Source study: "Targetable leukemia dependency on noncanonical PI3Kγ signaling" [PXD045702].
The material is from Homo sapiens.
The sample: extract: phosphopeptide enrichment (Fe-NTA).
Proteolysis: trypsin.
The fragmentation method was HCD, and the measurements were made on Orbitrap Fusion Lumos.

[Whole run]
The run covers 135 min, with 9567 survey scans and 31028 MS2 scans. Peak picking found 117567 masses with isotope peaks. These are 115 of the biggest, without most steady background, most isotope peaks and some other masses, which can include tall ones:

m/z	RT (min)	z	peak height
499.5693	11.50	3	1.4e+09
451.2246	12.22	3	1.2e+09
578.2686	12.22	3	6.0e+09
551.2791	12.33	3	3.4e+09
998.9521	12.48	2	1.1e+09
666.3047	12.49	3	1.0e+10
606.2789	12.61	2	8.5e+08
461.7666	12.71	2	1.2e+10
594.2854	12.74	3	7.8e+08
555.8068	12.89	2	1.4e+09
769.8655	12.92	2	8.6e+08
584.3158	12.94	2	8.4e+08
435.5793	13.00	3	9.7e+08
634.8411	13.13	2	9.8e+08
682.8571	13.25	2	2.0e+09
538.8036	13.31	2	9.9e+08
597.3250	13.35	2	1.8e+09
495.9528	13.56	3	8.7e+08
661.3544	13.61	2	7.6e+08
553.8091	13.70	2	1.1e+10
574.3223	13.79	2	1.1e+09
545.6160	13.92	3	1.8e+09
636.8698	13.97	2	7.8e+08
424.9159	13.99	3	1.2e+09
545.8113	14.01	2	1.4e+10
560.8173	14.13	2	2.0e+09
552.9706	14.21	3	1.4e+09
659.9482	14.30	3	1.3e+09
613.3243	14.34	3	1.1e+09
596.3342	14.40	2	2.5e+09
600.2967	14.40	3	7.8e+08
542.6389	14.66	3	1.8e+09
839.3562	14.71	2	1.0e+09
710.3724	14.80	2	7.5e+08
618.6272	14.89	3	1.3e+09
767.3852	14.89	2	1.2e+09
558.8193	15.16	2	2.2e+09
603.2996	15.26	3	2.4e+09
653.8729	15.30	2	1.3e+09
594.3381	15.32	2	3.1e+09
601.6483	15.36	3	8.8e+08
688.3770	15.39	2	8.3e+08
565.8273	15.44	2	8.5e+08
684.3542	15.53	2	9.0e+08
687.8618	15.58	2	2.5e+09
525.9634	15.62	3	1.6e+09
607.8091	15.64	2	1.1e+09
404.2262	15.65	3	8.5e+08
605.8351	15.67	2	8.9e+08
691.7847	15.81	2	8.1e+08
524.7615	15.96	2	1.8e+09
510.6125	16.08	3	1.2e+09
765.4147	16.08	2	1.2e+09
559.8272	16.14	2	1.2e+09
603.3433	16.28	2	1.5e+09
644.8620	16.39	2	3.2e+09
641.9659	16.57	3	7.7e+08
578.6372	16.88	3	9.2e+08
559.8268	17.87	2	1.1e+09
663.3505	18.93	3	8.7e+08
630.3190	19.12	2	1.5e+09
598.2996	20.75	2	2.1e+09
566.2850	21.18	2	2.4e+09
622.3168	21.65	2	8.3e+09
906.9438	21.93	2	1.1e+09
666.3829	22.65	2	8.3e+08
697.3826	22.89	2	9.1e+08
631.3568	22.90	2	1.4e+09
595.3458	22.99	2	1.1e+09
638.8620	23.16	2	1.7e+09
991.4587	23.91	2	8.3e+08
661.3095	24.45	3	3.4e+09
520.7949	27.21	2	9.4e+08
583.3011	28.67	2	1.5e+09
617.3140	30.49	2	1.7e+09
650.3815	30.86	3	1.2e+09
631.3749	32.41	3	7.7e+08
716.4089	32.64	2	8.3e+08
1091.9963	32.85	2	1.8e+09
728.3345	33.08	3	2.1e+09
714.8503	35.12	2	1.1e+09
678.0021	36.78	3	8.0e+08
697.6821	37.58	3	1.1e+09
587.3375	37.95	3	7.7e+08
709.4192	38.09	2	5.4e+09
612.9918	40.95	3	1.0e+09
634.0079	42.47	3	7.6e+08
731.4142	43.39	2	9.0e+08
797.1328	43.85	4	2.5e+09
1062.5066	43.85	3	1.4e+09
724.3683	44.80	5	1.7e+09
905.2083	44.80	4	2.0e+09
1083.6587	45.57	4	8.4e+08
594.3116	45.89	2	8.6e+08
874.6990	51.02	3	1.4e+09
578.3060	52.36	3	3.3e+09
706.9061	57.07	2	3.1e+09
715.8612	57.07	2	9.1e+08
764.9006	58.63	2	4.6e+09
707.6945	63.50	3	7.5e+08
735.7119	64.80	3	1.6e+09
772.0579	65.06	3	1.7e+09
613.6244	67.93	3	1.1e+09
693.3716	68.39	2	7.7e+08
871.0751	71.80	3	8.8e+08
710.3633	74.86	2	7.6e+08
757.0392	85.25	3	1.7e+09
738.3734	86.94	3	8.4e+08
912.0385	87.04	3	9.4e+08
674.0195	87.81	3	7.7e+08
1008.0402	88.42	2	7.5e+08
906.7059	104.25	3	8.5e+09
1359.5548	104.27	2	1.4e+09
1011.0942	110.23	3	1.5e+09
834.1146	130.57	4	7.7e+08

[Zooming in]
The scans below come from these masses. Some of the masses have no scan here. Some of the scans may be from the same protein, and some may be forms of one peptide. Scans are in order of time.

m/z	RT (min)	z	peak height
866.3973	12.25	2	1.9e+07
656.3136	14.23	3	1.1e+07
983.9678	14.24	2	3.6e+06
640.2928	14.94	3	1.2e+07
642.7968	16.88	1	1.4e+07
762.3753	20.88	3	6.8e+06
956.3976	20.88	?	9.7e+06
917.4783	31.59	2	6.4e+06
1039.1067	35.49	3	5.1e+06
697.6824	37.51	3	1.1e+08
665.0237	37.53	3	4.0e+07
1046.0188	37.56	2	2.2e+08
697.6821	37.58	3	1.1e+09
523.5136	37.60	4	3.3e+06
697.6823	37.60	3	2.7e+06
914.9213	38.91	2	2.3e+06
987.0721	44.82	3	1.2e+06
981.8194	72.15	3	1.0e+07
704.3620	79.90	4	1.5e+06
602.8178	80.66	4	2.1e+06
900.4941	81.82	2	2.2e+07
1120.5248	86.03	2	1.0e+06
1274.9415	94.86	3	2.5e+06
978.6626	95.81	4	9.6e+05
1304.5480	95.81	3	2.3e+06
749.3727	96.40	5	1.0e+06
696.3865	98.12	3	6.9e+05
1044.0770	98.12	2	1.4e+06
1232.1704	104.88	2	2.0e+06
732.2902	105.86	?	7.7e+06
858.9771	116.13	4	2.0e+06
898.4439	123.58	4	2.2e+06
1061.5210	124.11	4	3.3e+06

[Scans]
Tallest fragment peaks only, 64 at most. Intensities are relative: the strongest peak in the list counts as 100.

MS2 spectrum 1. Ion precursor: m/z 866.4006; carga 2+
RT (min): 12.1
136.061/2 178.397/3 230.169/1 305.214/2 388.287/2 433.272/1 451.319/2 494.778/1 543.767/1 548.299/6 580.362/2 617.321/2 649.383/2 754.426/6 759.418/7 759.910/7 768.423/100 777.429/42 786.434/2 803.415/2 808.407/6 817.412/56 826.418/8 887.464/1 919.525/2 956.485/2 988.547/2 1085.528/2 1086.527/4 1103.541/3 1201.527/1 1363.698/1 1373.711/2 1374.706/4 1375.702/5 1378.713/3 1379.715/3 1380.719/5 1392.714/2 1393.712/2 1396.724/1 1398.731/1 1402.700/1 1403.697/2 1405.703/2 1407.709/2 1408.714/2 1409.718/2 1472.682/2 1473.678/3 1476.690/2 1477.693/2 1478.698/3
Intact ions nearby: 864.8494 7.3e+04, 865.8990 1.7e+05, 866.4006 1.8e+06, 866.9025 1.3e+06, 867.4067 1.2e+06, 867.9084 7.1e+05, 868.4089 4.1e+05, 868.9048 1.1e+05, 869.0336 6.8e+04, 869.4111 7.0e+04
Possible sequences:
- [+304.2071]-QDS[+79.9663]NRS[+79.9663]EK[+304.2071] (99%)
Ions assigned: 305.214 = cleaved tag | 433.272 = b1 | 451.319 = y1 | 543.767 = y6-H3PO4++ | 548.299 = b2 | 580.362 = y2 | 617.321 = b3-H3PO4 | 649.383 = y3-H3PO4 | 817.412 = parent-H3PO4++ | 887.464 = b5-H3PO4 | 919.525 = y5-H3PO4 | 1086.527 = y6-H3PO4

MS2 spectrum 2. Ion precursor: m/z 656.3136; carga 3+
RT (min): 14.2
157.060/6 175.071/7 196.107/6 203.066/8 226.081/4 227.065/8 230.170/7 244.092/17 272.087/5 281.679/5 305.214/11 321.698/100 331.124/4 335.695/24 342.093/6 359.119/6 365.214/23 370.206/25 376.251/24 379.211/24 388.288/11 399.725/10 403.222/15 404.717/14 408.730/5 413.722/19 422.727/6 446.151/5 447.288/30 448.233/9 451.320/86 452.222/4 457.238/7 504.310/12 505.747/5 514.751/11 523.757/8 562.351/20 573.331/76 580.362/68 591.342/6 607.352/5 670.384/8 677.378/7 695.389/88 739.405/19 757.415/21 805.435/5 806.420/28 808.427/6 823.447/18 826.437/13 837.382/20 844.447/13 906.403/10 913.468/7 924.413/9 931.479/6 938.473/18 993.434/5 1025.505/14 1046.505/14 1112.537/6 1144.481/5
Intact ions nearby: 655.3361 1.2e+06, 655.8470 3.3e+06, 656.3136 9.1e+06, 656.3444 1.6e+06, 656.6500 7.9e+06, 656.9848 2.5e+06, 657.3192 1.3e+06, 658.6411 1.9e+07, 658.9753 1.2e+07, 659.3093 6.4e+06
Possible sequences:
- [+304.2071]-AAGS[+79.9663]PSSSDQDEK[+304.2071] (95%)
Ions assigned: 157.060 = internal SS-H2O | 175.071 = internal SS | 203.066 = internal SD | 244.092 = internal DQ | 281.679 = y2-H2O++ | 305.214 = cleaved tag | 331.124 = internal SDQ | 359.119 = internal DQD | 376.251 = b1 | 403.222 = y4-H2O++ | 446.151 = internal SDQD | 447.288 = b2 | 451.320 = y1 | 504.310 = b3 | 562.351 = y2-H2O | 573.331 = b4-H3PO4 | 580.362 = y2 | 670.384 = b5-H3PO4 | 677.378 = y3-H2O | 695.389 = y3 | 757.415 = b6-H3PO4 | 805.435 = y4-H2O | 806.420 = y4-NH3 | 823.447 = y4 | 837.382 = b6-H2O | 844.447 = b7-H3PO4 | 924.413 = b7-H2O | 931.479 = b8-H3PO4 | 938.473 = y5 | 1025.505 = y6 | 1046.505 = b9-H3PO4 | 1112.537 = y7 | 1144.481 = b9

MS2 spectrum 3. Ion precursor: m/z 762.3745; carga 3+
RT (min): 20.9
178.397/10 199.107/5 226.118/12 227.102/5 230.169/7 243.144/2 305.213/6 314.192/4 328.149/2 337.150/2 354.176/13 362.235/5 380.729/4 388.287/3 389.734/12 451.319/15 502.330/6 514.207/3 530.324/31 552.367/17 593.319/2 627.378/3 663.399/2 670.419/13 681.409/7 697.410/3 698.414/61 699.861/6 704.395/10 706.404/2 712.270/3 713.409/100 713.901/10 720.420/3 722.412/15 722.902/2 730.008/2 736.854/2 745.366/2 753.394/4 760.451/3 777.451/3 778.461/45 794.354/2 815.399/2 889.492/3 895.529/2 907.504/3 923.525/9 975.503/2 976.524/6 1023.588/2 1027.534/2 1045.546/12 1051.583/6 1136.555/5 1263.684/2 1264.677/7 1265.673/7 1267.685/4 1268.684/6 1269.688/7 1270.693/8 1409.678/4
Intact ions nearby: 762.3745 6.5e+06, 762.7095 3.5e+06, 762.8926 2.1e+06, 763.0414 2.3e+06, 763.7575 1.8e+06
Possible sequences:
- [+304.2071]-GPAPAPQQC[+57.0215]S[+79.9663]EPETK[+304.2071] (99%)
Ions assigned: 199.107 = internal EP-CO | 226.118 = internal PQ | 227.102 = internal EP | 305.213 = cleaved tag | 328.149 = internal PET | 354.176 = internal PQQ | 362.235 = b1 | 380.729 = y4-H2O++ | 389.734 = y4++ | 451.319 = y1 | 502.330 = a3 | 514.207 = internal PQQC[+57.0215] | 530.324 = b3 | 552.367 = y2 | 627.378 = b4 | 663.399 = y3-H2O | 670.419 = a5 | 681.409 = y3 | 698.414 = b5 | 745.366 = y10-H3PO4++ | 760.451 = y4-H2O | 777.451 = b6-H2O | 778.461 = y4 | 794.354 = y10++ | 889.492 = y5-H2O | 895.529 = a7 | 907.504 = y5 | 923.525 = b7 | 976.524 = y6-H3PO4 | 1023.588 = a8 | 1051.583 = b8 | 1136.555 = y7-H3PO4 | 1409.678 = b11-H3PO4

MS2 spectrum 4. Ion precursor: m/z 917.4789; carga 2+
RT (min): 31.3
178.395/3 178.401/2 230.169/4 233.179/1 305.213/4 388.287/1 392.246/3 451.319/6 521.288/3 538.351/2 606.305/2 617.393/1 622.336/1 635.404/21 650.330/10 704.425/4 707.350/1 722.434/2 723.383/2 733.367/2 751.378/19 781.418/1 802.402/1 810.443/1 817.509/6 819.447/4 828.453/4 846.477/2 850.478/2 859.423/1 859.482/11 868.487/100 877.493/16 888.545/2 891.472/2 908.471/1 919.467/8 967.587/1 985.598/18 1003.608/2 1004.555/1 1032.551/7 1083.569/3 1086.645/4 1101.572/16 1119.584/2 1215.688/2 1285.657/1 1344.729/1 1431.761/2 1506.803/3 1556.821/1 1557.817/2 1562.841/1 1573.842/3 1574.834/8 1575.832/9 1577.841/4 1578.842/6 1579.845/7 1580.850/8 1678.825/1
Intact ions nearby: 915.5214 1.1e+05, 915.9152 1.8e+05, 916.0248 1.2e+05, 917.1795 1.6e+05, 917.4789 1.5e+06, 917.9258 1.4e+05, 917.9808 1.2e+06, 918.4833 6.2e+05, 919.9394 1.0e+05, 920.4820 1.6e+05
Possible sequences:
- [+304.2071]-SEETPAIS[+79.9663]PSK[+304.2071] (99%)
Ions assigned: 305.213 = cleaved tag | 392.246 = b1 | 451.319 = y1 | 521.288 = b2 | 538.351 = y2 | 617.393 = y3-H2O | 622.336 = a3 | 635.404 = y3 | 650.330 = b3 | 704.425 = y4-H3PO4 | 723.383 = a4 | 733.367 = b4-H2O | 751.378 = b4 | 802.402 = y4 | 817.509 = y5-H3PO4 | 868.487 = parent-H3PO4++ | 888.545 = y6-H3PO4 | 891.472 = a6 | 908.471 = parent-H2O++ | 919.467 = b6 | 985.598 = y7-H3PO4 | 1004.555 = a7 | 1032.551 = b7 | 1083.569 = y7 | 1086.645 = y8-H3PO4 | 1101.572 = b8-H3PO4 | 1215.688 = y9-H3PO4 | 1285.657 = b10-H3PO4 | 1344.729 = y10-H3PO4

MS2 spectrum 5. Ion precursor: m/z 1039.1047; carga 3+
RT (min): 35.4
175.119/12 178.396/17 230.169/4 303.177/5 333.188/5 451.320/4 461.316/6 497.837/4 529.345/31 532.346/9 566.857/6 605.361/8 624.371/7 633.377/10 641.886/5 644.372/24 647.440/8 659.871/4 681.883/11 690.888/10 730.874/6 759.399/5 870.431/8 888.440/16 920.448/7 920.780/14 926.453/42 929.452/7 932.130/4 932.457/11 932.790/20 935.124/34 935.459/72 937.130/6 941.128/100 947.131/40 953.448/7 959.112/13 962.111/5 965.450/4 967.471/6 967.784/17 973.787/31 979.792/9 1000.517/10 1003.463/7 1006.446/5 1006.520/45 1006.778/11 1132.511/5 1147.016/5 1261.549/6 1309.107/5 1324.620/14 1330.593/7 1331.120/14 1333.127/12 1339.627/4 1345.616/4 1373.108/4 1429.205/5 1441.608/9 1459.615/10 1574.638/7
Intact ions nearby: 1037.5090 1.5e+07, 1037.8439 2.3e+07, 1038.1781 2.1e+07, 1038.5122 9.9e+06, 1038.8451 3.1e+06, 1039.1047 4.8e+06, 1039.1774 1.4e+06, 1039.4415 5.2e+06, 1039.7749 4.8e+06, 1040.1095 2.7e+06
Possible sequences:
- [+304.2071]-RK[+304.2071]TS[+79.9663]S[+79.9663]DDES[+79.9663]EEDEDDLLQR (95%)
Ions assigned: 175.119 = y1 | 303.177 = y2 | 461.316 = b1 | 497.837 = b3++ | 529.345 = y4 | 532.346 = b4-H3PO4++ | 644.372 = y5 | 730.874 = b7-H3PO4++ | 759.399 = y6 | 870.431 = y7-H2O | 888.440 = y7 | 1003.463 = y8 | 1006.446 = parent-H3PO4+++ | 1006.778 = parent-H3PO4+++ 13C | 1132.511 = y9 | 1261.549 = y10 | 1459.615 = y12-H3PO4 | 1574.638 = y13-H3PO4

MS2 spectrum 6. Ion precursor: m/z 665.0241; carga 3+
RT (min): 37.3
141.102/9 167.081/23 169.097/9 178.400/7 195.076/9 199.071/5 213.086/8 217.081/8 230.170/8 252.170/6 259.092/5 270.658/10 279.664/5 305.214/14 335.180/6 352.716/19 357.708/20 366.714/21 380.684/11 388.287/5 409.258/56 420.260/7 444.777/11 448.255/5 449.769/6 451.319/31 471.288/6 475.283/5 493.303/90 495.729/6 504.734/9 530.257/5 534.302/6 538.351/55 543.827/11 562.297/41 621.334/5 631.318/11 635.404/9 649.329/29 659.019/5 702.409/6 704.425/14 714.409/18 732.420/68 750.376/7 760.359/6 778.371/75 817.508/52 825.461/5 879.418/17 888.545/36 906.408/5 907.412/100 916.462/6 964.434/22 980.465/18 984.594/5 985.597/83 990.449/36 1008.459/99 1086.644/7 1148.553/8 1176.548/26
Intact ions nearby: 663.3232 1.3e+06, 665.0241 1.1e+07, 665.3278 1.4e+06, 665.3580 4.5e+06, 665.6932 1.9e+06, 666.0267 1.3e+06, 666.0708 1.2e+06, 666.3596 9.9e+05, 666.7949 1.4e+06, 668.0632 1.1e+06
Compared with scan 4, this peptide measures about 159.11 Da heavier. The peaks in common include that scan's y1, y2 and y3.
Possible sequences:
- [+304.2071]-PC[+57.0215]SEETPAIS[-18.0106]PSK[+304.2071] (90%)
Ions assigned: 141.102 = internal PA-CO | 167.081 = internal S[-18.0106]P | 169.097 = internal PA | 199.071 = internal SE-H2O | 217.081 = internal SE | 259.092 = internal EE | 305.214 = cleaved tag | 352.716 = y4++ | 409.258 = y5++ | 444.777 = y6++ | 448.255 = internal PAIS[-18.0106]P | 451.319 = y1 | 493.303 = y7++ | 534.302 = a2 | 538.351 = y2 | 543.827 = y8++ | 562.297 = b2 | 621.334 = a3 | 631.318 = b3-H2O | 635.404 = y3 | 649.329 = b3 | 659.019 = parent-H2O+++ | 704.425 = y4 | 750.376 = a4 | 760.359 = b4-H2O | 778.371 = b4 | 817.508 = y5 | 879.418 = a5 | 888.545 = y6 | 907.412 = b5 | 980.465 = a6 | 985.597 = y7 | 990.449 = b6-H2O | 1008.459 = b6 | 1086.644 = y8 | 1148.553 = a8 | 1176.548 = b8

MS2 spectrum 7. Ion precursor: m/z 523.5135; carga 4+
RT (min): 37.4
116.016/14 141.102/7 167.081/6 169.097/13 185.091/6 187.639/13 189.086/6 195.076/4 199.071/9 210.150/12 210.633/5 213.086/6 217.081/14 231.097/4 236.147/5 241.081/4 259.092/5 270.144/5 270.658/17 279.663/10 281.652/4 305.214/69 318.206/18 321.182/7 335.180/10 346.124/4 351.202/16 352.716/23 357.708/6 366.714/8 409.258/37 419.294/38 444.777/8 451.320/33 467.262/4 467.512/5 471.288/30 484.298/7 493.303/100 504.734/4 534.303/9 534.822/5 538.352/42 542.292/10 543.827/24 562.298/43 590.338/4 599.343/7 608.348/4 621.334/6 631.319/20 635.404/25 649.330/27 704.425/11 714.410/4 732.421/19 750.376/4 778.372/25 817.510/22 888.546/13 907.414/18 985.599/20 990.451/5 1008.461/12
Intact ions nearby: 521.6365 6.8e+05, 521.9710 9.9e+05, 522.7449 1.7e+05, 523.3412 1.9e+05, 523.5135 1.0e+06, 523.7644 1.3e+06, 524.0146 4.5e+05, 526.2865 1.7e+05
Relative to scan 4, this peptide measures about 257.08 Da heavier. Recurring here: scan 4's y1, y2 and y3. Moved by the same mass: scan 4's b1 to 649.330 (b3 here), b2 to 778.372 (b4 here), b3 to 907.414 (b5 here), b4 to 1008.461 (b6 here).
Possible sequences:
- [+304.2071]-PC[+57.0215]SEETPAIS[+79.9663]PSK[+304.2071] (99%)
Ions assigned: 141.102 = internal PA-CO | 167.081 = internal PS-H2O | 169.097 = internal PA | 185.091 = internal PS | 189.086 = internal SE-CO | 199.071 = internal SE-H2O | 213.086 = internal ET-H2O | 217.081 = internal SE | 231.097 = internal ET | 241.081 = internal EE-H2O | 259.092 = internal EE | 270.144 = internal TPA | 305.214 = cleaved tag | 318.206 = y3++ | 346.124 = internal SEE | 352.716 = y4-H3PO4++ | 409.258 = y5-H3PO4++ | 444.777 = y6-H3PO4++ | 451.320 = y1 | 493.303 = y7-H3PO4++ | 534.303 = a2 | 538.352 = y2 | 542.292 = y7++ | 543.827 = y8-H3PO4++ | 562.298 = b2 | 608.348 = y9-H3PO4++ | 621.334 = a3 | 631.319 = b3-H2O | 635.404 = y3 | 649.330 = b3 | 704.425 = y4-H3PO4 | 750.376 = a4 | 778.372 = b4 | 817.510 = y5-H3PO4 | 888.546 = y6-H3PO4 | 907.414 = b5 | 985.599 = y7-H3PO4 | 990.451 = b6-H2O | 1008.461 = b6

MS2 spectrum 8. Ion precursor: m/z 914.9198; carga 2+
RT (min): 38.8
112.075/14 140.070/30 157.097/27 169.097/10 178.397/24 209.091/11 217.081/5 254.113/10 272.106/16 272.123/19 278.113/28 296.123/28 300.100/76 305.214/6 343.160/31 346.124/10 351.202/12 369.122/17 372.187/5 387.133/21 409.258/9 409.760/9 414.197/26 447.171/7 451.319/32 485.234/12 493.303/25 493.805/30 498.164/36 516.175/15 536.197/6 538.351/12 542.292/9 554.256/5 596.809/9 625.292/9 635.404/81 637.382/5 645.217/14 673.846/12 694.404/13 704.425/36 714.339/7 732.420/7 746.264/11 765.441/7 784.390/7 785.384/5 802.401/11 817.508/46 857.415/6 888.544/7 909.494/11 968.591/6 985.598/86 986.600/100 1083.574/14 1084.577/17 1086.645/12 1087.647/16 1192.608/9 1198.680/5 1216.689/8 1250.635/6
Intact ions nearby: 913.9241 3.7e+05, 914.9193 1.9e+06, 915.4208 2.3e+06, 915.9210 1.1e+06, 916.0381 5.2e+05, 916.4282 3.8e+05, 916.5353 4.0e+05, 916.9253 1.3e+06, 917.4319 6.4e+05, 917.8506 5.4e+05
Relative to scan 7, this peptide measures about 262.20 Da lighter. Recurring here: that scan's y1, y2, y3 and y7++. Shifted by that mass: that scan's b2 to 300.100, b3 to 387.133, b4 to 516.175, b5 to 645.217, b6 to 746.264.
Possible sequences:
- [+42.0106]-PC[+57.0215]SEETPAIS[+79.9663]PSK[+304.2071] (99%)
Ions assigned: 112.075 = a1 | 140.070 = b1 | 169.097 = internal PA | 217.081 = internal SE | 272.106 = a2 | 300.100 = b2 | 305.214 = cleaved tag | 346.124 = internal SEE | 369.122 = b3-H2O | 387.133 = b3 | 447.171 = internal SEET | 451.319 = y1 | 493.303 = y7-H3PO4++ | 493.805 = y7-H3PO4++ 13C | 498.164 = b4-H2O | 516.175 = b4 | 538.351 = y2 | 542.292 = y7++ | 635.404 = y3 | 645.217 = b5 | 704.425 = y4-H3PO4 | 746.264 = b6 | 784.390 = y4-H2O | 802.401 = y4 | 817.508 = y5-H3PO4 | 888.544 = y6-H3PO4 | 985.598 = y7-H3PO4 | 986.600 = y7-H3PO4 13C | 1083.574 = y7 | 1084.577 = y7 13C | 1086.645 = y8-H3PO4 | 1087.647 = y8-H3PO4 13C

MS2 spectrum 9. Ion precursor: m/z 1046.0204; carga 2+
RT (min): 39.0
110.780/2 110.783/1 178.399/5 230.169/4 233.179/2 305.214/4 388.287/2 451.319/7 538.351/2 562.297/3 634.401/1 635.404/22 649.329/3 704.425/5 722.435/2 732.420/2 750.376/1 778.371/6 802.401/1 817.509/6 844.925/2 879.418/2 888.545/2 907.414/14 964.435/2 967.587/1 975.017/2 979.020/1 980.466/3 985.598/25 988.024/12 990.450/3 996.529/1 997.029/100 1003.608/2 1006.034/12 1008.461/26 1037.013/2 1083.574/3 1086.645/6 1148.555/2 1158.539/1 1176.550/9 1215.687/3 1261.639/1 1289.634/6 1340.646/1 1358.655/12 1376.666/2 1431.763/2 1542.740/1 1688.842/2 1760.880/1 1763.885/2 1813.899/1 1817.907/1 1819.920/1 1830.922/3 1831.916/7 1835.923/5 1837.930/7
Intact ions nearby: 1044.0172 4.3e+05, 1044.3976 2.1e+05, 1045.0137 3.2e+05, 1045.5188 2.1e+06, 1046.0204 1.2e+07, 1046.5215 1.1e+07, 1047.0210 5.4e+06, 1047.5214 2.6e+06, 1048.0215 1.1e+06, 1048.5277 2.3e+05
The same neutral mass as scan 7, at another charge, but 2 min later. Shared peaks include that scan's b2, b3, b4, b5, b6, y1, y2 and y3.
Possible sequences:
- [+304.2071]-PC[+57.0215]SEETPAIS[+79.9663]PSK[+304.2071] (99%)
Ions assigned: 305.214 = cleaved tag | 451.319 = y1 | 538.351 = y2 | 562.297 = b2 | 635.404 = y3 | 649.329 = b3 | 704.425 = y4-H3PO4 | 750.376 = a4 | 778.371 = b4 | 802.401 = y4 | 817.509 = y5-H3PO4 | 879.418 = a5 | 888.545 = y6-H3PO4 | 907.414 = b5 | 980.466 = a6 | 985.598 = y7-H3PO4 | 990.450 = b6-H2O | 997.029 = parent-H3PO4++ | 1008.461 = b6 | 1037.013 = parent-H2O++ | 1083.574 = y7 | 1086.645 = y8-H3PO4 | 1148.555 = a8 | 1158.539 = b8-H2O | 1176.550 = b8 | 1215.687 = y9-H3PO4 | 1261.639 = a9 | 1289.634 = b9 | 1358.655 = b10-H3PO4 | 1431.763 = y11-H3PO4 | 1542.740 = b12-H3PO4

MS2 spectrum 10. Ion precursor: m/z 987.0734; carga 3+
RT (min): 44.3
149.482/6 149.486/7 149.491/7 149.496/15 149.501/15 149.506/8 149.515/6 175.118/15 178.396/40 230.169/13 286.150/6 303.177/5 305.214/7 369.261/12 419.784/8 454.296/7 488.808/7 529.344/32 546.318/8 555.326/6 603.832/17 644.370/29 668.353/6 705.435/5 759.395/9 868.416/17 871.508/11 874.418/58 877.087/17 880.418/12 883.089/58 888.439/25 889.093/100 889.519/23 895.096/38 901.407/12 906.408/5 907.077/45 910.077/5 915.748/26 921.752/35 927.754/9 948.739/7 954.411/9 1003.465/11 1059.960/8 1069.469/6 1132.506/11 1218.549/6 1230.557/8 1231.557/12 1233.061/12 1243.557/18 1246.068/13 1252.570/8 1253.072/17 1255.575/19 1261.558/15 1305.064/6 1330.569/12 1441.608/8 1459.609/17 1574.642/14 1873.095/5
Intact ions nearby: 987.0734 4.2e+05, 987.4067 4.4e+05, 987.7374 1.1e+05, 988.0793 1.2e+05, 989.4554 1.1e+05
Compared with scan 5, the neutral mass is about 156.09 Da lighter. The peaks in common include scan 5's y2, y4, y5, y6, y7, y8, y9 and y10. Moved by the same mass, divided by the ion's charge: scan 5's b3++ to 419.784 (b2++ here).
Possible sequences:
- [+304.2071]-K[+304.2071]TS[+79.9663]S[+79.9663]DDES[+79.9663]EEDEDDLLQR (95%)
Ions assigned: 175.118 = y1 | 286.150 = y2-NH3 | 303.177 = y2 | 305.214 = cleaved tag | 369.261 = b1++ | 419.784 = b2++ | 454.296 = b3-H3PO4++ | 529.344 = y4 | 644.370 = y5 | 759.395 = y6 | 888.439 = y7 | 954.411 = parent-H3PO4+++ | 1003.465 = y8 | 1132.506 = y9 | 1261.558 = y10 | 1330.569 = y11-H3PO4 | 1459.609 = y12-H3PO4 | 1574.642 = y13-H3PO4

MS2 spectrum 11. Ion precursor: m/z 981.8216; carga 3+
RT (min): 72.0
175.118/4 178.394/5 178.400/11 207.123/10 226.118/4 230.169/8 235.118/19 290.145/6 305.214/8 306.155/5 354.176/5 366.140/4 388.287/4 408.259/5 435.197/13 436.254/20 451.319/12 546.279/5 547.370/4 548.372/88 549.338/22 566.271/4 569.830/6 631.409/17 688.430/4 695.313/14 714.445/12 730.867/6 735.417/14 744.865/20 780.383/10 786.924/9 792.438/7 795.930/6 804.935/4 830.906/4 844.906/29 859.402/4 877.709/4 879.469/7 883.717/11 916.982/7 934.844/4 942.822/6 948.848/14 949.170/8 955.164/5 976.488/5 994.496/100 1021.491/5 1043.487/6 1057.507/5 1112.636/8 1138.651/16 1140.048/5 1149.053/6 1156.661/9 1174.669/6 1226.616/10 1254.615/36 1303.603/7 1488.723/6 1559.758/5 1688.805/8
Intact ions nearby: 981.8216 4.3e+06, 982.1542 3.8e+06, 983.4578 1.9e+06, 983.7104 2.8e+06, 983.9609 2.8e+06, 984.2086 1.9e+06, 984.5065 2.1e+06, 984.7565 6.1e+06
Possible sequences:
- [+304.2071]-MLWGSDPYPHAEPQQATT[+79.9663]PK[+304.2071] selected as M+1 (98%)
Ions assigned: 207.123 = internal PH-CO | 226.118 = internal PQ | 235.118 = internal PH | 305.214 = cleaved tag | 306.155 = internal PHA | 354.176 = internal PQQ | 408.259 = a1 | 435.197 = internal PHAE | 436.254 = b1 | 451.319 = y1 | 548.372 = y2 | 549.338 = b2 | 566.271 = internal PYPHA | 631.409 = y3-H3PO4 | 695.313 = internal PYPHAE | 735.417 = b3 | 744.865 = b10++ | 780.383 = b11++ | 792.438 = b4 | 795.930 = y12-H3PO4++ | 844.906 = b12++ | 879.469 = b5 | 976.488 = b6-H2O | 994.496 = b6 | 1021.491 = b15++ | 1149.053 = b18-H3PO4++ | 1156.661 = y8-H3PO4 | 1226.616 = a8 | 1254.615 = b8 | 1488.723 = b10 | 1559.758 = b11 | 1688.805 = b12

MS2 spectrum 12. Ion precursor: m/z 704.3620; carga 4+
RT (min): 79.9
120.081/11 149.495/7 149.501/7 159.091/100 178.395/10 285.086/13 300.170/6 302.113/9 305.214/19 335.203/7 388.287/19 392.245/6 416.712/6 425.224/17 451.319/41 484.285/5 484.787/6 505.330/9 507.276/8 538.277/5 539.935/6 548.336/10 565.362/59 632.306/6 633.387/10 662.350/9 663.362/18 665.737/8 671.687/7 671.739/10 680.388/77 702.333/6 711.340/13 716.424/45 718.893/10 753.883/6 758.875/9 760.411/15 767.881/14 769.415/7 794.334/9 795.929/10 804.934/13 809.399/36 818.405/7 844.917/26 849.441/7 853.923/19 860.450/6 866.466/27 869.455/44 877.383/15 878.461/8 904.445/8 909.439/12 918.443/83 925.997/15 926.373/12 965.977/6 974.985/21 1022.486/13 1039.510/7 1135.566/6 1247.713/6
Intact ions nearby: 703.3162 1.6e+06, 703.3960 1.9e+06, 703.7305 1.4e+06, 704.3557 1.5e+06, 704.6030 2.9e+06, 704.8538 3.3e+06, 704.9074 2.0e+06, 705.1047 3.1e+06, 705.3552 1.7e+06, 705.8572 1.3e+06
Possible sequences:
- [+304.2071]-SIQT[+79.9663]PQSHGTLTAELWDNK[+304.2071] (98%)
Ions assigned: 159.091 = immonium W | 300.170 = internal LW | 302.113 = internal WD | 305.214 = cleaved tag | 392.245 = b1 | 425.224 = y4-NH3++ | 451.319 = y1 | 505.330 = b2 | 548.336 = y2-NH3 | 565.362 = y2 | 632.306 = b8++ | 633.387 = b3 | 662.350 = b10-H3PO4++ | 663.362 = y3-NH3 | 680.388 = y3 | 702.333 = b10-H2O++ | 711.340 = b10++ | 716.424 = b4-H3PO4 | 718.893 = b11-H3PO4++ | 758.875 = b11-H2O++ | 767.881 = b11++ | 769.415 = b12-H3PO4++ | 804.934 = b13-H3PO4++ | 809.399 = b12-H2O++ | 818.405 = b12++ | 844.917 = b13-H2O++ | 849.441 = y4-NH3 | 853.923 = b13++ | 866.466 = y4 | 869.455 = b14-H3PO4++ | 909.439 = b14-H2O++ | 918.443 = b14++ | 925.997 = b15-H3PO4++ | 965.977 = b15-H2O++ | 974.985 = b15++ | 1022.486 = b6-NH3 | 1039.510 = b6

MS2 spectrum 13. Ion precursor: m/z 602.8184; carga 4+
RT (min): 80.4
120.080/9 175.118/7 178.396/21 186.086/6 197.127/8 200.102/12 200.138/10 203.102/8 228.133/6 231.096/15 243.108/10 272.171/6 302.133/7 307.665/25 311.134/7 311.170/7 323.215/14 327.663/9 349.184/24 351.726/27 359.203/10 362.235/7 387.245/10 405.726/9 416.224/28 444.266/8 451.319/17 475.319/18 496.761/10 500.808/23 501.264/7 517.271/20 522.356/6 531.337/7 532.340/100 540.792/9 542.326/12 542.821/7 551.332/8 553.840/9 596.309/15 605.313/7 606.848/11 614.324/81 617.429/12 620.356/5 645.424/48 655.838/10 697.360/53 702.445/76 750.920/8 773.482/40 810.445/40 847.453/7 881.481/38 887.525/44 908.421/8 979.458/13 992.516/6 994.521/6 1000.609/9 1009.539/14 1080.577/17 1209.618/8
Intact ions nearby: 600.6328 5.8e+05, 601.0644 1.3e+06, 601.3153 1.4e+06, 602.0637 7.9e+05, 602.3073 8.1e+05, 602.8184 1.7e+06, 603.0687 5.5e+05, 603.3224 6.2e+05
Possible sequences:
- [+304.2071]-GLGLGANLTEAQALT[+79.9663]PTGPSR (99%)
Ions assigned: 175.118 = y1 | 186.086 = internal AN | 200.102 = y4-NH3++ | 200.138 = internal NL-CO | 203.102 = internal TE-CO | 228.133 = internal NL | 231.096 = internal TE | 243.108 = internal GAN | 302.133 = internal TEA | 307.665 = y6++ | 349.184 = y7-H3PO4++ | 359.203 = y3 | 362.235 = b1 | 405.726 = y8-H3PO4++ | 416.224 = y4 | 475.319 = b2 | 517.271 = y5 | 532.340 = b3 | 540.792 = y11-H3PO4++ | 596.309 = y6-H2O | 605.313 = y12-H3PO4++ | 614.324 = y6 | 617.429 = a4 | 645.424 = b4 | 655.838 = y13-H3PO4++ | 697.360 = y7-H3PO4 | 702.445 = b5 | 773.482 = b6 | 810.445 = y8-H3PO4 | 881.481 = y9-H3PO4 | 887.525 = b7 | 908.421 = y8 | 979.458 = y9 | 1000.609 = b8 | 1009.539 = y10-H3PO4 | 1080.577 = y11-H3PO4 | 1209.618 = y12-H3PO4

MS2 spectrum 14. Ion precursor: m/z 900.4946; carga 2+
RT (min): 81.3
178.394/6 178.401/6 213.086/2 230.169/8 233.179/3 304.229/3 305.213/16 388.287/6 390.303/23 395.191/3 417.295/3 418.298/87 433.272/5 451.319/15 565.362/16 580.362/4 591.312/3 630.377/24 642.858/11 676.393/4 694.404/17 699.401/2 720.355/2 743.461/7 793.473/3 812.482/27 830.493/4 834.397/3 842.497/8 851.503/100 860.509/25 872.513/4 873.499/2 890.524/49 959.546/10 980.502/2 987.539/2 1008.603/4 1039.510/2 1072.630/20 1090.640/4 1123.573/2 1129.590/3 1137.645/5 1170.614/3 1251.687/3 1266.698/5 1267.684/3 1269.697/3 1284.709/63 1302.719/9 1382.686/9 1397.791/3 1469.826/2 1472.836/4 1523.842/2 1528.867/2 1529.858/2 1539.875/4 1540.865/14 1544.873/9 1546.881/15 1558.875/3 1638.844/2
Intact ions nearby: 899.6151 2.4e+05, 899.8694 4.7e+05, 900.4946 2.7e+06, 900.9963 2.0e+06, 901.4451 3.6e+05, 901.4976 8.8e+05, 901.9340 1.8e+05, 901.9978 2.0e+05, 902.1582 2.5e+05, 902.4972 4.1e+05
Possible sequences:
- [+304.2071]-LPDLS[+79.9663]PVENK[+304.2071] (99%)
Ions assigned: 213.086 = internal PD | 305.213 = cleaved tag | 390.303 = a1 | 418.298 = b1 | 451.319 = y1 | 565.362 = y2 | 630.377 = b3 | 642.858 = y9-H3PO4++ | 676.393 = y3-H2O | 694.404 = y3 | 743.461 = b4 | 793.473 = y4 | 812.482 = b5-H3PO4 | 851.503 = parent-H3PO4++ | 872.513 = y5-H2O | 873.499 = y5-NH3 | 890.524 = y5 | 959.546 = y6-H3PO4 | 1008.603 = b7-H3PO4 | 1039.510 = y6-H2O | 1072.630 = y7-H3PO4 | 1137.645 = b8-H3PO4 | 1170.614 = y7 | 1251.687 = b9-H3PO4 | 1284.709 = y9-H3PO4 | 1382.686 = y9

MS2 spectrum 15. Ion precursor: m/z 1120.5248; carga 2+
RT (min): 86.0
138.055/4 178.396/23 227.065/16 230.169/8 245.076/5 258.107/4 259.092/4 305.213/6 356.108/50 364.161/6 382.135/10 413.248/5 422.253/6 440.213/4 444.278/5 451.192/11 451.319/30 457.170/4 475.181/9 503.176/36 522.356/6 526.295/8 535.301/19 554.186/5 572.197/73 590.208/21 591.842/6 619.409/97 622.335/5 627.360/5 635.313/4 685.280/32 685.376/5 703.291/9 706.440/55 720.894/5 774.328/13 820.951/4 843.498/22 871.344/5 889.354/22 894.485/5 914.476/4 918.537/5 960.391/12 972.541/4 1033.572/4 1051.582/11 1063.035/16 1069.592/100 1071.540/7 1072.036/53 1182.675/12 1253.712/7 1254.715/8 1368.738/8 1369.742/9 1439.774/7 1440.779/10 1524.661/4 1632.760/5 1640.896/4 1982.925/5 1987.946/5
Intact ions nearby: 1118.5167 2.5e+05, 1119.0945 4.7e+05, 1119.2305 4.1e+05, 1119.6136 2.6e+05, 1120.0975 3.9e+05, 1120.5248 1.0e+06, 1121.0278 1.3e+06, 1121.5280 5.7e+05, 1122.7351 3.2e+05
Possible sequences:
- [+42.0106]-S[+79.9663]DEFSLADALPEHSPAK[+304.2071] (98%)
Ions assigned: 227.065 = b2-H3PO4 | 245.076 = internal DE | 258.107 = internal ADA | 305.213 = cleaved tag | 356.108 = b3-H3PO4 | 364.161 = internal PEH | 451.192 = internal PEHS | 451.319 = y1 | 503.176 = b4-H3PO4 | 522.356 = y2 | 590.208 = b5-H3PO4 | 591.842 = y8++ | 619.409 = y3 | 627.360 = y9++ | 703.291 = b6-H3PO4 | 706.440 = y4 | 774.328 = b7-H3PO4 | 843.498 = y5 | 889.354 = b8-H3PO4 | 960.391 = b9-H3PO4 | 972.541 = y6 | 1051.582 = y7-H2O | 1069.592 = y7 | 1071.540 = parent-H3PO4++ | 1182.675 = y8 | 1253.712 = y9 | 1254.715 = y9 13C | 1368.738 = y10 | 1369.742 = y10 13C | 1439.774 = y11 | 1440.779 = y11 13C

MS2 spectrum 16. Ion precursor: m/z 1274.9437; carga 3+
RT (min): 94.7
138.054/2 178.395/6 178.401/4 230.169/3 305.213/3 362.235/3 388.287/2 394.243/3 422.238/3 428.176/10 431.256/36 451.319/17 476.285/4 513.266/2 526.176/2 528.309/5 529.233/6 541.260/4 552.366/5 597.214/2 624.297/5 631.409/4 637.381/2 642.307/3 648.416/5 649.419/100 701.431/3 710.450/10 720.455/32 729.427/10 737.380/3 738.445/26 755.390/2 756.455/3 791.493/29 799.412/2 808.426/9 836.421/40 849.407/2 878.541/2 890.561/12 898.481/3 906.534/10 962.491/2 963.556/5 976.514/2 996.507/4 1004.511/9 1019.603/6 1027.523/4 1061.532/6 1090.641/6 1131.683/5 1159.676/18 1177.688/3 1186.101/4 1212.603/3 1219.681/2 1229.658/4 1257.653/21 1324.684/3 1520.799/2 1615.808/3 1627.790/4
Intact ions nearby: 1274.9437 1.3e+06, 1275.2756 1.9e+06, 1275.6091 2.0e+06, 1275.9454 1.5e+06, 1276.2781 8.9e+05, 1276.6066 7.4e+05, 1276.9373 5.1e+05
Possible sequences:
- [+304.2071]-GS[+79.9663]PPLPAGPVPS[+79.9663]QDITLS[+79.9663]SEEEAEVAAPTK[+304.2071] (25%)
- [+304.2071]-GS[+79.9663]PPLPAGPVPS[+79.9663]QDITLSS[+79.9663]EEEAEVAAPTK[+304.2071] (25%)
- [+304.2071]-GS[+79.9663]PPLPAGPVPSQDITLS[+79.9663]S[+79.9663]EEEAEVAAPTK[+304.2071] (20%)
- [+304.2071]-GS[+79.9663]PPLPAGPVPSQDIT[+79.9663]LSS[+79.9663]EEEAEVAAPTK[+304.2071] (10%)
- something unlisted (20%)
Same sequence; the site is what is uncertain.
Ions assigned for the leading candidate: 305.213 = cleaved tag | 362.235 = b1 | 422.238 = internal PAGPV | 431.256 = b2-H3PO4 | 451.319 = y1 | 476.285 = internal PPLPA | 528.309 = b3-H3PO4 | 529.233 = b2 | 552.366 = y2 | 631.409 = y3-H2O | 649.419 = y3 | 720.455 = y4 | 738.445 = b5-H3PO4 | 791.493 = y5 | 808.426 = a5 | 836.421 = b5 | 890.561 = y6 | 906.534 = b7-H3PO4 | 963.556 = b8-H3PO4 | 976.514 = a7 | 1004.511 = b7 | 1019.603 = y7 | 1061.532 = b8 | 1090.641 = y8 | 1159.676 = b10-H3PO4 | 1219.681 = y9 | 1229.658 = a10 | 1257.653 = b10

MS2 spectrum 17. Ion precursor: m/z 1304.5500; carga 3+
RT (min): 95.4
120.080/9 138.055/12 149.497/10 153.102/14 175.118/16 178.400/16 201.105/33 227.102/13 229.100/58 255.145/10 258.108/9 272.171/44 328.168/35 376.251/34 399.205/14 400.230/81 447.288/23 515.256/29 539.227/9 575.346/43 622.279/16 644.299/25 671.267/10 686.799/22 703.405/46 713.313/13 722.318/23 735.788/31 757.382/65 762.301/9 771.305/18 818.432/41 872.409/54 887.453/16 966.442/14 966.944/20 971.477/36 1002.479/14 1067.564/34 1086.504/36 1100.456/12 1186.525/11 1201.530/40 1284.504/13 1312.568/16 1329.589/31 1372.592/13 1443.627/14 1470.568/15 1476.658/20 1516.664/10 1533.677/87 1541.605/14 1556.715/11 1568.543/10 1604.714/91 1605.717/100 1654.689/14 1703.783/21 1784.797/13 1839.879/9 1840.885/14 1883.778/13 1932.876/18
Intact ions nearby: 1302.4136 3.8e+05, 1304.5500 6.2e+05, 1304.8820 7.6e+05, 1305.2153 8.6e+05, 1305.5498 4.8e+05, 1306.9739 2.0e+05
Possible sequences:
- [+304.2071]-AAQQDS[+79.9663]DS[+79.9663]DGEALGGNPMVAGFQDDVDLEDQPR (99%)
Ions assigned: 120.080 = immonium F | 175.118 = y1 | 201.105 = internal PM-CO | 229.100 = internal PM | 255.145 = y2-NH3 | 258.108 = internal GEA | 272.171 = y2 | 328.168 = internal PMV | 376.251 = b1 | 399.205 = internal PMVA | 400.230 = y3 | 447.288 = b2 | 515.256 = y4 | 575.346 = b3 | 644.299 = y5 | 703.405 = b4 | 757.382 = y6 | 818.432 = b5 | 872.409 = y7 | 887.453 = b6-H3PO4 | 966.442 = y17++ | 966.944 = y17++ 13C | 971.477 = y8 | 1002.479 = b7-H3PO4 | 1086.504 = y9 | 1100.456 = b7 | 1201.530 = y10 | 1284.504 = b9-H3PO4 | 1312.568 = y11-NH3 | 1329.589 = y11 | 1470.568 = b11-H3PO4 | 1476.658 = y12 | 1516.664 = y13-NH3 | 1533.677 = y13 | 1541.605 = b12-H3PO4 | 1568.543 = b11 | 1604.714 = y14 | 1605.717 = y14 13C | 1654.689 = b13-H3PO4 | 1703.783 = y15

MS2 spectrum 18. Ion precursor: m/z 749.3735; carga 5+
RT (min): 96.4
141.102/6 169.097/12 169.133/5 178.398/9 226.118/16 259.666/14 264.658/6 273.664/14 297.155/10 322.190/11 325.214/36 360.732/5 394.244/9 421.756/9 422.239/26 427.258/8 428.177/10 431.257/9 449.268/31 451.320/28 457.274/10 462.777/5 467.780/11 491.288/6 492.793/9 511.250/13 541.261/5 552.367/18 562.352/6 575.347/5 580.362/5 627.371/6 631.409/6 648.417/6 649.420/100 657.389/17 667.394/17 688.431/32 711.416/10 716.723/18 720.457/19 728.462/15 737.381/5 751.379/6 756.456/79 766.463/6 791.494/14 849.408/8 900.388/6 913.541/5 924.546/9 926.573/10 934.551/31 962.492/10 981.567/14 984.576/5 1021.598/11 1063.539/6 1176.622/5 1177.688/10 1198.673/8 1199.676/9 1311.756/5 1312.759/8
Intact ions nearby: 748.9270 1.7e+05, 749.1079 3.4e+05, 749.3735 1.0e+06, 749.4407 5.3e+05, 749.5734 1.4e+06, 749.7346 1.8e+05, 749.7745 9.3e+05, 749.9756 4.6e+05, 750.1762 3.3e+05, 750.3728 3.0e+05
Possible sequences:
- [+304.2071]-GSPPLPAGPVPS[+79.9663]QDITLS[+79.9663]SEEEAEVAAPTK[+304.2071] (20%)
- [+304.2071]-GSPPLPAGPVPS[+79.9663]QDITLSS[+79.9663]EEEAEVAAPTK[+304.2071] (20%)
- [+304.2071]-GSPPLPAGPVPSQDITLS[+79.9663]S[+79.9663]EEEAEVAAPTK[+304.2071] (20%)
- [+304.2071]-GSPPLPAGPVPS[+79.9663]QDIT[+79.9663]LSSEEEAEVAAPTK[+304.2071] (10%)
- something unlisted (30%)
Same sequence; the site is what is uncertain.
Ions assigned for the leading candidate: 141.102 = internal PA-CO | 169.097 = internal PA | 226.118 = internal PAG | 325.214 = y3++ | 360.732 = y4++ | 422.239 = internal PAGPV | 431.257 = b2-H2O | 449.268 = b2 | 451.320 = y1 | 552.367 = y2 | 631.409 = y3-H2O | 649.420 = y3 | 720.457 = y4 | 728.462 = a5 | 756.456 = b5 | 791.494 = y5 | 924.546 = b7 | 981.567 = b8 | 1177.688 = b10

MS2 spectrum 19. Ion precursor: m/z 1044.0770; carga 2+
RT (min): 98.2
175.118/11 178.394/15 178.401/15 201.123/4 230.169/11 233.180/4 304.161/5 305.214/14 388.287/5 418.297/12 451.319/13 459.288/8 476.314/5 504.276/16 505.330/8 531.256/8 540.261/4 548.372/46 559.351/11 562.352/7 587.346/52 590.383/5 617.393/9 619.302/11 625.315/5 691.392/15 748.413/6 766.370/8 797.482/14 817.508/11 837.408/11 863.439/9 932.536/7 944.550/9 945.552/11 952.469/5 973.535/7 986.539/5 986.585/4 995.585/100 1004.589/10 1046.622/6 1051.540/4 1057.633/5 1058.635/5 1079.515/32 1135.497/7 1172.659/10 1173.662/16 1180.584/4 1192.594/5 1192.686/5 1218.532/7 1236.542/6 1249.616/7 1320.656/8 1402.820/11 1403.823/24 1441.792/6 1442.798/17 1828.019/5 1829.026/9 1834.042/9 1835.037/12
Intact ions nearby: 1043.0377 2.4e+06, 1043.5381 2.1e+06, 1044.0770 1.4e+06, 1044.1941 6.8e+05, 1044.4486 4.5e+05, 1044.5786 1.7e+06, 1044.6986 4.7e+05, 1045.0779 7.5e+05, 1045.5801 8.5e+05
Possible sequences:
- [+304.2071]-PGQPLFLDSIS[+79.9663]PK[+304.2071] (95%)
- [+304.2071]-PGQPLFLDS[+79.9663]ISPK[+304.2071] (5%)
Same sequence; the site is what is uncertain.
Ions assigned for the leading candidate: 305.214 = cleaved tag | 451.319 = y1 | 459.288 = b2 | 548.372 = y2 | 559.351 = a3 | 587.346 = b3 | 617.393 = y3-H3PO4 | 797.482 = b5 | 817.508 = y5-H3PO4 | 932.536 = y6-H3PO4 | 944.550 = b6 | 945.552 = b6 13C | 1057.633 = b7 | 1058.635 = b7 13C | 1172.659 = b8 | 1192.686 = y8-H3PO4 | 1402.820 = y10-H3PO4 | 1441.792 = b11-H3PO4

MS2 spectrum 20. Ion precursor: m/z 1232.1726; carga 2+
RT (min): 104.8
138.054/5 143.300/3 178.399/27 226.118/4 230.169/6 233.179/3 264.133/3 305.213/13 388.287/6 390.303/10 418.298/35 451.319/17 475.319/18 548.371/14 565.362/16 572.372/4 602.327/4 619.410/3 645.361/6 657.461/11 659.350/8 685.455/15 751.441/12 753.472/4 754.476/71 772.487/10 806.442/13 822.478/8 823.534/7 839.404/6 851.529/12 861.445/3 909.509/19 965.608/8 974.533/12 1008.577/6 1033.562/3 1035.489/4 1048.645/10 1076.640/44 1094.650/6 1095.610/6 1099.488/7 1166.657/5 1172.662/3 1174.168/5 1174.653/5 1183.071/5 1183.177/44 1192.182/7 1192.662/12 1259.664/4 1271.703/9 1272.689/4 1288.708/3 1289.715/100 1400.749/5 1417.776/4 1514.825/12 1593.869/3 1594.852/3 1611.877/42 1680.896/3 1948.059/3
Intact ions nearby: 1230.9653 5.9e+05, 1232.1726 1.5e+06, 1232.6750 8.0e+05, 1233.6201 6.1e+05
Possible sequences:
- [+304.2071]-LGPIS[+79.9663]PPQPPSVSAWNK[+304.2071] (99%)
Ions assigned: 226.118 = internal PQ | 305.213 = cleaved tag | 390.303 = a1 | 418.298 = b1 | 451.319 = y1 | 475.319 = b2 | 565.362 = y2 | 572.372 = b3 | 645.361 = y9++ | 657.461 = a4 | 685.455 = b4 | 751.441 = y3 | 754.476 = b5-H3PO4 | 806.442 = y12++ | 822.478 = y4 | 851.529 = b6-H3PO4 | 909.509 = y5 | 974.533 = y16-H3PO4++ | 1008.577 = y6 | 1076.640 = b8-H3PO4 | 1095.610 = y7 | 1174.653 = y8-H2O | 1183.177 = parent-H3PO4++ | 1192.662 = y8 | 1271.703 = y9-H2O | 1272.689 = y9-NH3 | 1289.715 = y9 | 1400.749 = y10-NH3 | 1417.776 = y10 | 1514.825 = y11 | 1593.869 = y12-H2O | 1594.852 = y12-NH3 | 1611.877 = y12 | 1680.896 = y13-H3PO4 | 1948.059 = y16-H3PO4

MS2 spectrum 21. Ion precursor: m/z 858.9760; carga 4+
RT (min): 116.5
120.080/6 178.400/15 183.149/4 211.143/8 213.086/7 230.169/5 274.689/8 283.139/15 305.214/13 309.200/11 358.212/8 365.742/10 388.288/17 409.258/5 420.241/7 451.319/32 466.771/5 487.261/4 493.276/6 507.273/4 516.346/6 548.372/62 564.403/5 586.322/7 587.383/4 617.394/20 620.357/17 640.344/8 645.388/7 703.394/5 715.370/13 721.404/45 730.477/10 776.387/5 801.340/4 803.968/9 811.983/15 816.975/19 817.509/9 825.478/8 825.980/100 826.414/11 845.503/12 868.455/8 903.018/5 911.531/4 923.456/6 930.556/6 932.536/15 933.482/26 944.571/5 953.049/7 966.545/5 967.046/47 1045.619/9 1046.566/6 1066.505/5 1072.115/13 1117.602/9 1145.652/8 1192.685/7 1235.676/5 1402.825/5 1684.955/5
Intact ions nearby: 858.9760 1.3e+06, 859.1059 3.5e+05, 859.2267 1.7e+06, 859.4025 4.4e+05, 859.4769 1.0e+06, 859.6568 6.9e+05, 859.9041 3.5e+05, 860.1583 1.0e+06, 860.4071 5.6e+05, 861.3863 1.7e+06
Possible sequences:
- [+304.2071]-DSITPDIATK[+304.2071]PGQPLFLDSIS[+79.9663]PK[+304.2071] (99%)
Ions assigned: 120.080 = immonium F | 183.149 = internal PL-CO | 211.143 = internal PL | 213.086 = internal PD | 274.689 = y2++ | 283.139 = internal PGQ | 305.214 = cleaved tag | 309.200 = y3-H3PO4++ | 358.212 = internal PLF | 365.742 = y4-H3PO4++ | 409.258 = y5-H3PO4++ | 420.241 = b1 | 451.319 = y1 | 466.771 = y6-H3PO4++ | 493.276 = internal PGQPL | 507.273 = b2 | 548.372 = y2 | 586.322 = internal PLFLD | 587.383 = internal K[+304.2071]PG | 617.394 = y3-H3PO4 | 620.357 = b3 | 640.344 = internal PGQPLF | 703.394 = b4-H2O | 715.370 = y3 | 721.404 = b4 | 730.477 = y4-H3PO4 | 816.975 = b10-H2O++ | 817.509 = y5-H3PO4 | 825.980 = b10++ | 903.018 = b12++ | 930.556 = internal PDIATK[+304.2071] | 932.536 = y6-H3PO4 | 933.482 = b6 | 967.046 = b13++ | 1045.619 = y7-H3PO4 | 1046.566 = b7 | 1072.115 = b15++ | 1117.602 = b8 | 1145.652 = b16++ | 1192.685 = y8-H3PO4 | 1402.825 = y10-H3PO4 | 1684.955 = y13-H3PO4

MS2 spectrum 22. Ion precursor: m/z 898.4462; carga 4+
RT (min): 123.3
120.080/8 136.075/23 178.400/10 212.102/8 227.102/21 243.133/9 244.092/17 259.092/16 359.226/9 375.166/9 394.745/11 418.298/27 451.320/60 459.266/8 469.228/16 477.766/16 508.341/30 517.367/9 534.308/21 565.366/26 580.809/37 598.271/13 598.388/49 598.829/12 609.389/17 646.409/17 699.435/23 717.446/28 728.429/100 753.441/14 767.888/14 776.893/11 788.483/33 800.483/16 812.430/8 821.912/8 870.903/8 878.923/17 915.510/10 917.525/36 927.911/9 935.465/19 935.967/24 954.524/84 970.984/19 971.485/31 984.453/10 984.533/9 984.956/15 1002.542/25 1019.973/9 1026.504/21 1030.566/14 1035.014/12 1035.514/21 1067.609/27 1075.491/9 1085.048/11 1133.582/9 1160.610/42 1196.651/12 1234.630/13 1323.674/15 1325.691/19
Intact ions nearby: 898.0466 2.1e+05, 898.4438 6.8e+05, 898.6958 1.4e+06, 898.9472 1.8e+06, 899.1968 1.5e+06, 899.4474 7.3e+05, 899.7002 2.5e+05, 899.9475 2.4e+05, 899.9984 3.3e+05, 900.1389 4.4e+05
Possible sequences:
- [+304.2071]-IFYPEIEEVQALDDTERGS[+79.9663]GGFGSTGK[+304.2071] (65%)
- [+304.2071]-IFYPEIEEVQALDDT[+79.9663]ERGSGGFGSTGK[+304.2071] (30%)
Same sequence; the site is what is uncertain.
Ions assigned for the leading candidate: 120.080 = immonium F | 136.075 = immonium Y | 227.102 = internal PE | 243.133 = internal EI | 259.092 = internal EE | 418.298 = b1 | 451.320 = y1 | 469.228 = internal PEIE | 508.341 = y2 | 565.366 = b2 | 598.271 = internal PEIEE | 609.389 = y3 | 728.429 = b3 | 753.441 = y5 | 878.923 = y15-H3PO4++ | 927.911 = y15++ | 935.465 = y16-H3PO4++ | 935.967 = y16-H3PO4++ 13C | 954.524 = b5 | 970.984 = y17-H3PO4++ | 971.485 = y17-H3PO4++ 13C | 984.453 = y16++ | 984.956 = y16++ 13C | 1019.973 = y17++ | 1035.014 = y18-H3PO4++ | 1035.514 = y18-H3PO4++ 13C | 1067.609 = b6 | 1075.491 = y18-NH3++ | 1196.651 = b7 | 1325.691 = b8

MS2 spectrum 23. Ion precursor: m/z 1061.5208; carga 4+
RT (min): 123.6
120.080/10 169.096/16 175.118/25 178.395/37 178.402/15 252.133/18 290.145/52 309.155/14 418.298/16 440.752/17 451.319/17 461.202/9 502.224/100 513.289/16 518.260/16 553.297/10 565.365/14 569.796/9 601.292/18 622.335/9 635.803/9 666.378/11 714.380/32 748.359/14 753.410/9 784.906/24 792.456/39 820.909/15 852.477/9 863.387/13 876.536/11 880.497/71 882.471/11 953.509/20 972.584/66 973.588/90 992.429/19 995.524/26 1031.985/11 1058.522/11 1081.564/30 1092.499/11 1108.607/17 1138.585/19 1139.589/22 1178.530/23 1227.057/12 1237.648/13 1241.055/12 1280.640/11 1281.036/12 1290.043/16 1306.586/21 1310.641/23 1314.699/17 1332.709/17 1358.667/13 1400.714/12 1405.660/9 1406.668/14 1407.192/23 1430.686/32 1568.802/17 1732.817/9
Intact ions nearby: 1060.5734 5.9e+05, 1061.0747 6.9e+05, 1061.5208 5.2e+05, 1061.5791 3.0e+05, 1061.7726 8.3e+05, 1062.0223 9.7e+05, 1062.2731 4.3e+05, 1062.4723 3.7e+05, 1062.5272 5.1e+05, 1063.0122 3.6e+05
Possible sequences:
- [+304.2071]-LFGTS[+79.9663]PATEAAPPPPEPVPAAEGPATVQSVEDFVPDDR (75%)
- [+304.2071]-LFGT[+79.9663]SPATEAAPPPPEPVPAAEGPATVQSVEDFVPDDR (15%)
Same sequence; the site is what is uncertain.
Ions assigned for the leading candidate: 120.080 = immonium F | 175.118 = y1 | 290.145 = y2 | 418.298 = b1 | 502.224 = y4 | 518.260 = internal PPPPE | 565.365 = b2 | 601.292 = y5 | 748.359 = y6 | 792.456 = b5-H3PO4 | 863.387 = y7 | 992.429 = y8 | 1058.522 = b7 | 1178.530 = y10 | 1306.586 = y11 | 1332.709 = b11-H3PO4 | 1358.667 = y26++ | 1405.660 = y12 | 1406.668 = y12 13C | 1407.192 = y27++ | 1430.686 = b11

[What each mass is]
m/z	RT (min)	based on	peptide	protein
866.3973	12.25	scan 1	[+304.2071]-QDS[+79.9663]NRS[+79.9663]EK[+304.2071]	PRRC2C
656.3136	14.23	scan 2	[+304.2071]-AAGS[+79.9663]PSSSDQDEK[+304.2071]	PRRC2C
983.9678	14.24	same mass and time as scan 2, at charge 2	[+304.2071]-AAGS[+79.9663]PSSSDQDEK[+304.2071]	PRRC2C
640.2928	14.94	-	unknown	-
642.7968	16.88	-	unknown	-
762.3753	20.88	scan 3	[+304.2071]-GPAPAPQQC[+57.0215]S[+79.9663]EPETK[+304.2071]	RABL6
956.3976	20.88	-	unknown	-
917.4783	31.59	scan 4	[+304.2071]-SEETPAIS[+79.9663]PSK[+304.2071]	DUT
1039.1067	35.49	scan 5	[+304.2071]-RK[+304.2071]TS[+79.9663]S[+79.9663]DDES[+79.9663]EEDEDDLLQR	UTP18
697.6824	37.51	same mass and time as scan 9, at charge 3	[+304.2071]-PC[+57.0215]SEETPAIS[+79.9663]PSK[+304.2071]	DUT
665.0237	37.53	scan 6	[+304.2071]-PC[+57.0215]SEETPAIS[-18.0106]PSK[+304.2071]	DUT
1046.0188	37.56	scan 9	[+304.2071]-PC[+57.0215]SEETPAIS[+79.9663]PSK[+304.2071]	DUT
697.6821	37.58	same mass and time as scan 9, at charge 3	[+304.2071]-PC[+57.0215]SEETPAIS[+79.9663]PSK[+304.2071]	DUT
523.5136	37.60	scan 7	[+304.2071]-PC[+57.0215]SEETPAIS[+79.9663]PSK[+304.2071]	DUT
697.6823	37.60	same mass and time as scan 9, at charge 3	[+304.2071]-PC[+57.0215]SEETPAIS[+79.9663]PSK[+304.2071]	DUT
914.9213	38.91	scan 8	[+42.0106]-PC[+57.0215]SEETPAIS[+79.9663]PSK[+304.2071]	DUT
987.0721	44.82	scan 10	[+304.2071]-K[+304.2071]TS[+79.9663]S[+79.9663]DDES[+79.9663]EEDEDDLLQR	UTP18
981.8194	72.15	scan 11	[+304.2071]-MLWGSDPYPHAEPQQATT[+79.9663]PK[+304.2071] selected as M+1	PRRC2C
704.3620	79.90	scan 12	[+304.2071]-SIQT[+79.9663]PQSHGTLTAELWDNK[+304.2071]	PRRC2C
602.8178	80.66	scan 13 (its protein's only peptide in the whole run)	[+304.2071]-GLGLGANLTEAQALT[+79.9663]PTGPSR	GPKOW (rests on one peptide)
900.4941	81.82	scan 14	[+304.2071]-LPDLS[+79.9663]PVENK[+304.2071]	PRRC2C
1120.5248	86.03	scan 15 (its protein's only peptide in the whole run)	[+42.0106]-S[+79.9663]DEFSLADALPEHSPAK[+304.2071]	MAPK1IP1L (rests on one peptide)
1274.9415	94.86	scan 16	[+304.2071]-GS[+79.9663]PPLPAGPVPS[+79.9663]QDITLS[+79.9663]SEEEAEVAAPTK[+304.2071] (only a guess)	RABL6, if the peptide is right
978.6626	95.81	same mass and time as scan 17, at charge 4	[+304.2071]-AAQQDS[+79.9663]DS[+79.9663]DGEALGGNPMVAGFQDDVDLEDQPR	RABL6
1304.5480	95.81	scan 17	[+304.2071]-AAQQDS[+79.9663]DS[+79.9663]DGEALGGNPMVAGFQDDVDLEDQPR	RABL6
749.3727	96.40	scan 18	[+304.2071]-GSPPLPAGPVPS[+79.9663]QDITLS[+79.9663]SEEEAEVAAPTK[+304.2071] (only a guess)	RABL6, if the peptide is right
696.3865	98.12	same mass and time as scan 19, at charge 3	[+304.2071]-PGQPLFLDSIS[+79.9663]PK[+304.2071] (site uncertain)	ZNF800
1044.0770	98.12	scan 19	[+304.2071]-PGQPLFLDSIS[+79.9663]PK[+304.2071] (site uncertain)	ZNF800
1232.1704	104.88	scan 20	[+304.2071]-LGPIS[+79.9663]PPQPPSVSAWNK[+304.2071]	PRRC2C
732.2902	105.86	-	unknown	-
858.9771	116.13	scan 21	[+304.2071]-DSITPDIATK[+304.2071]PGQPLFLDSIS[+79.9663]PK[+304.2071]	ZNF800
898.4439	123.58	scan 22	[+304.2071]-IFYPEIEEVQALDDTERGS[+79.9663]GGFGSTGK[+304.2071] (site uncertain)	DUT (or a close relative)
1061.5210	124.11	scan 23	[+304.2071]-LFGTS[+79.9663]PATEAAPPPPEPVPAAEGPATVQSVEDFVPDDR (site uncertain)	RABL6

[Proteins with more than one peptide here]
- Scans 1, 2, 11, 12, 14 and 20: 6 peptides of Protein PRRC2C (PRRC2C, Q9Y520). These scans cover residues 184-196, 631-638, 805-824, 1977-1995, 2009-2025 and 2101-2110 of its 2896 residues.
- Scans 3, 17 and 23: 3 peptides of Rab-like protein 6 (RABL6, Q3YEC7). These scans cover residues 361-398, 420-452 and 483-497 of its 729 residues. Scans 16 and 18 may belong here too.
- Scans 4, 6, 7, 8, 9 and 22: 3 peptides of Isoform 2 of Deoxyuridine 5'-triphosphate nucleotidohydrolase, mitochondrial (DUT, P33316-2). These scans cover residues 2-14 and 137-163 of its 164 residues. 1 of the peptides could also come from a close relative.
- Scans 5 and 10: 2 peptides of U3 small nucleolar RNA-associated protein 18 homolog (UTP18, Q9Y5J1). These scans cover residues 202-220 of its 556 residues.
- Scans 19 and 21: 2 peptides of Zinc finger protein 800 (ZNF800, Q2TB10). These scans cover residues 316-338 of its 664 residues.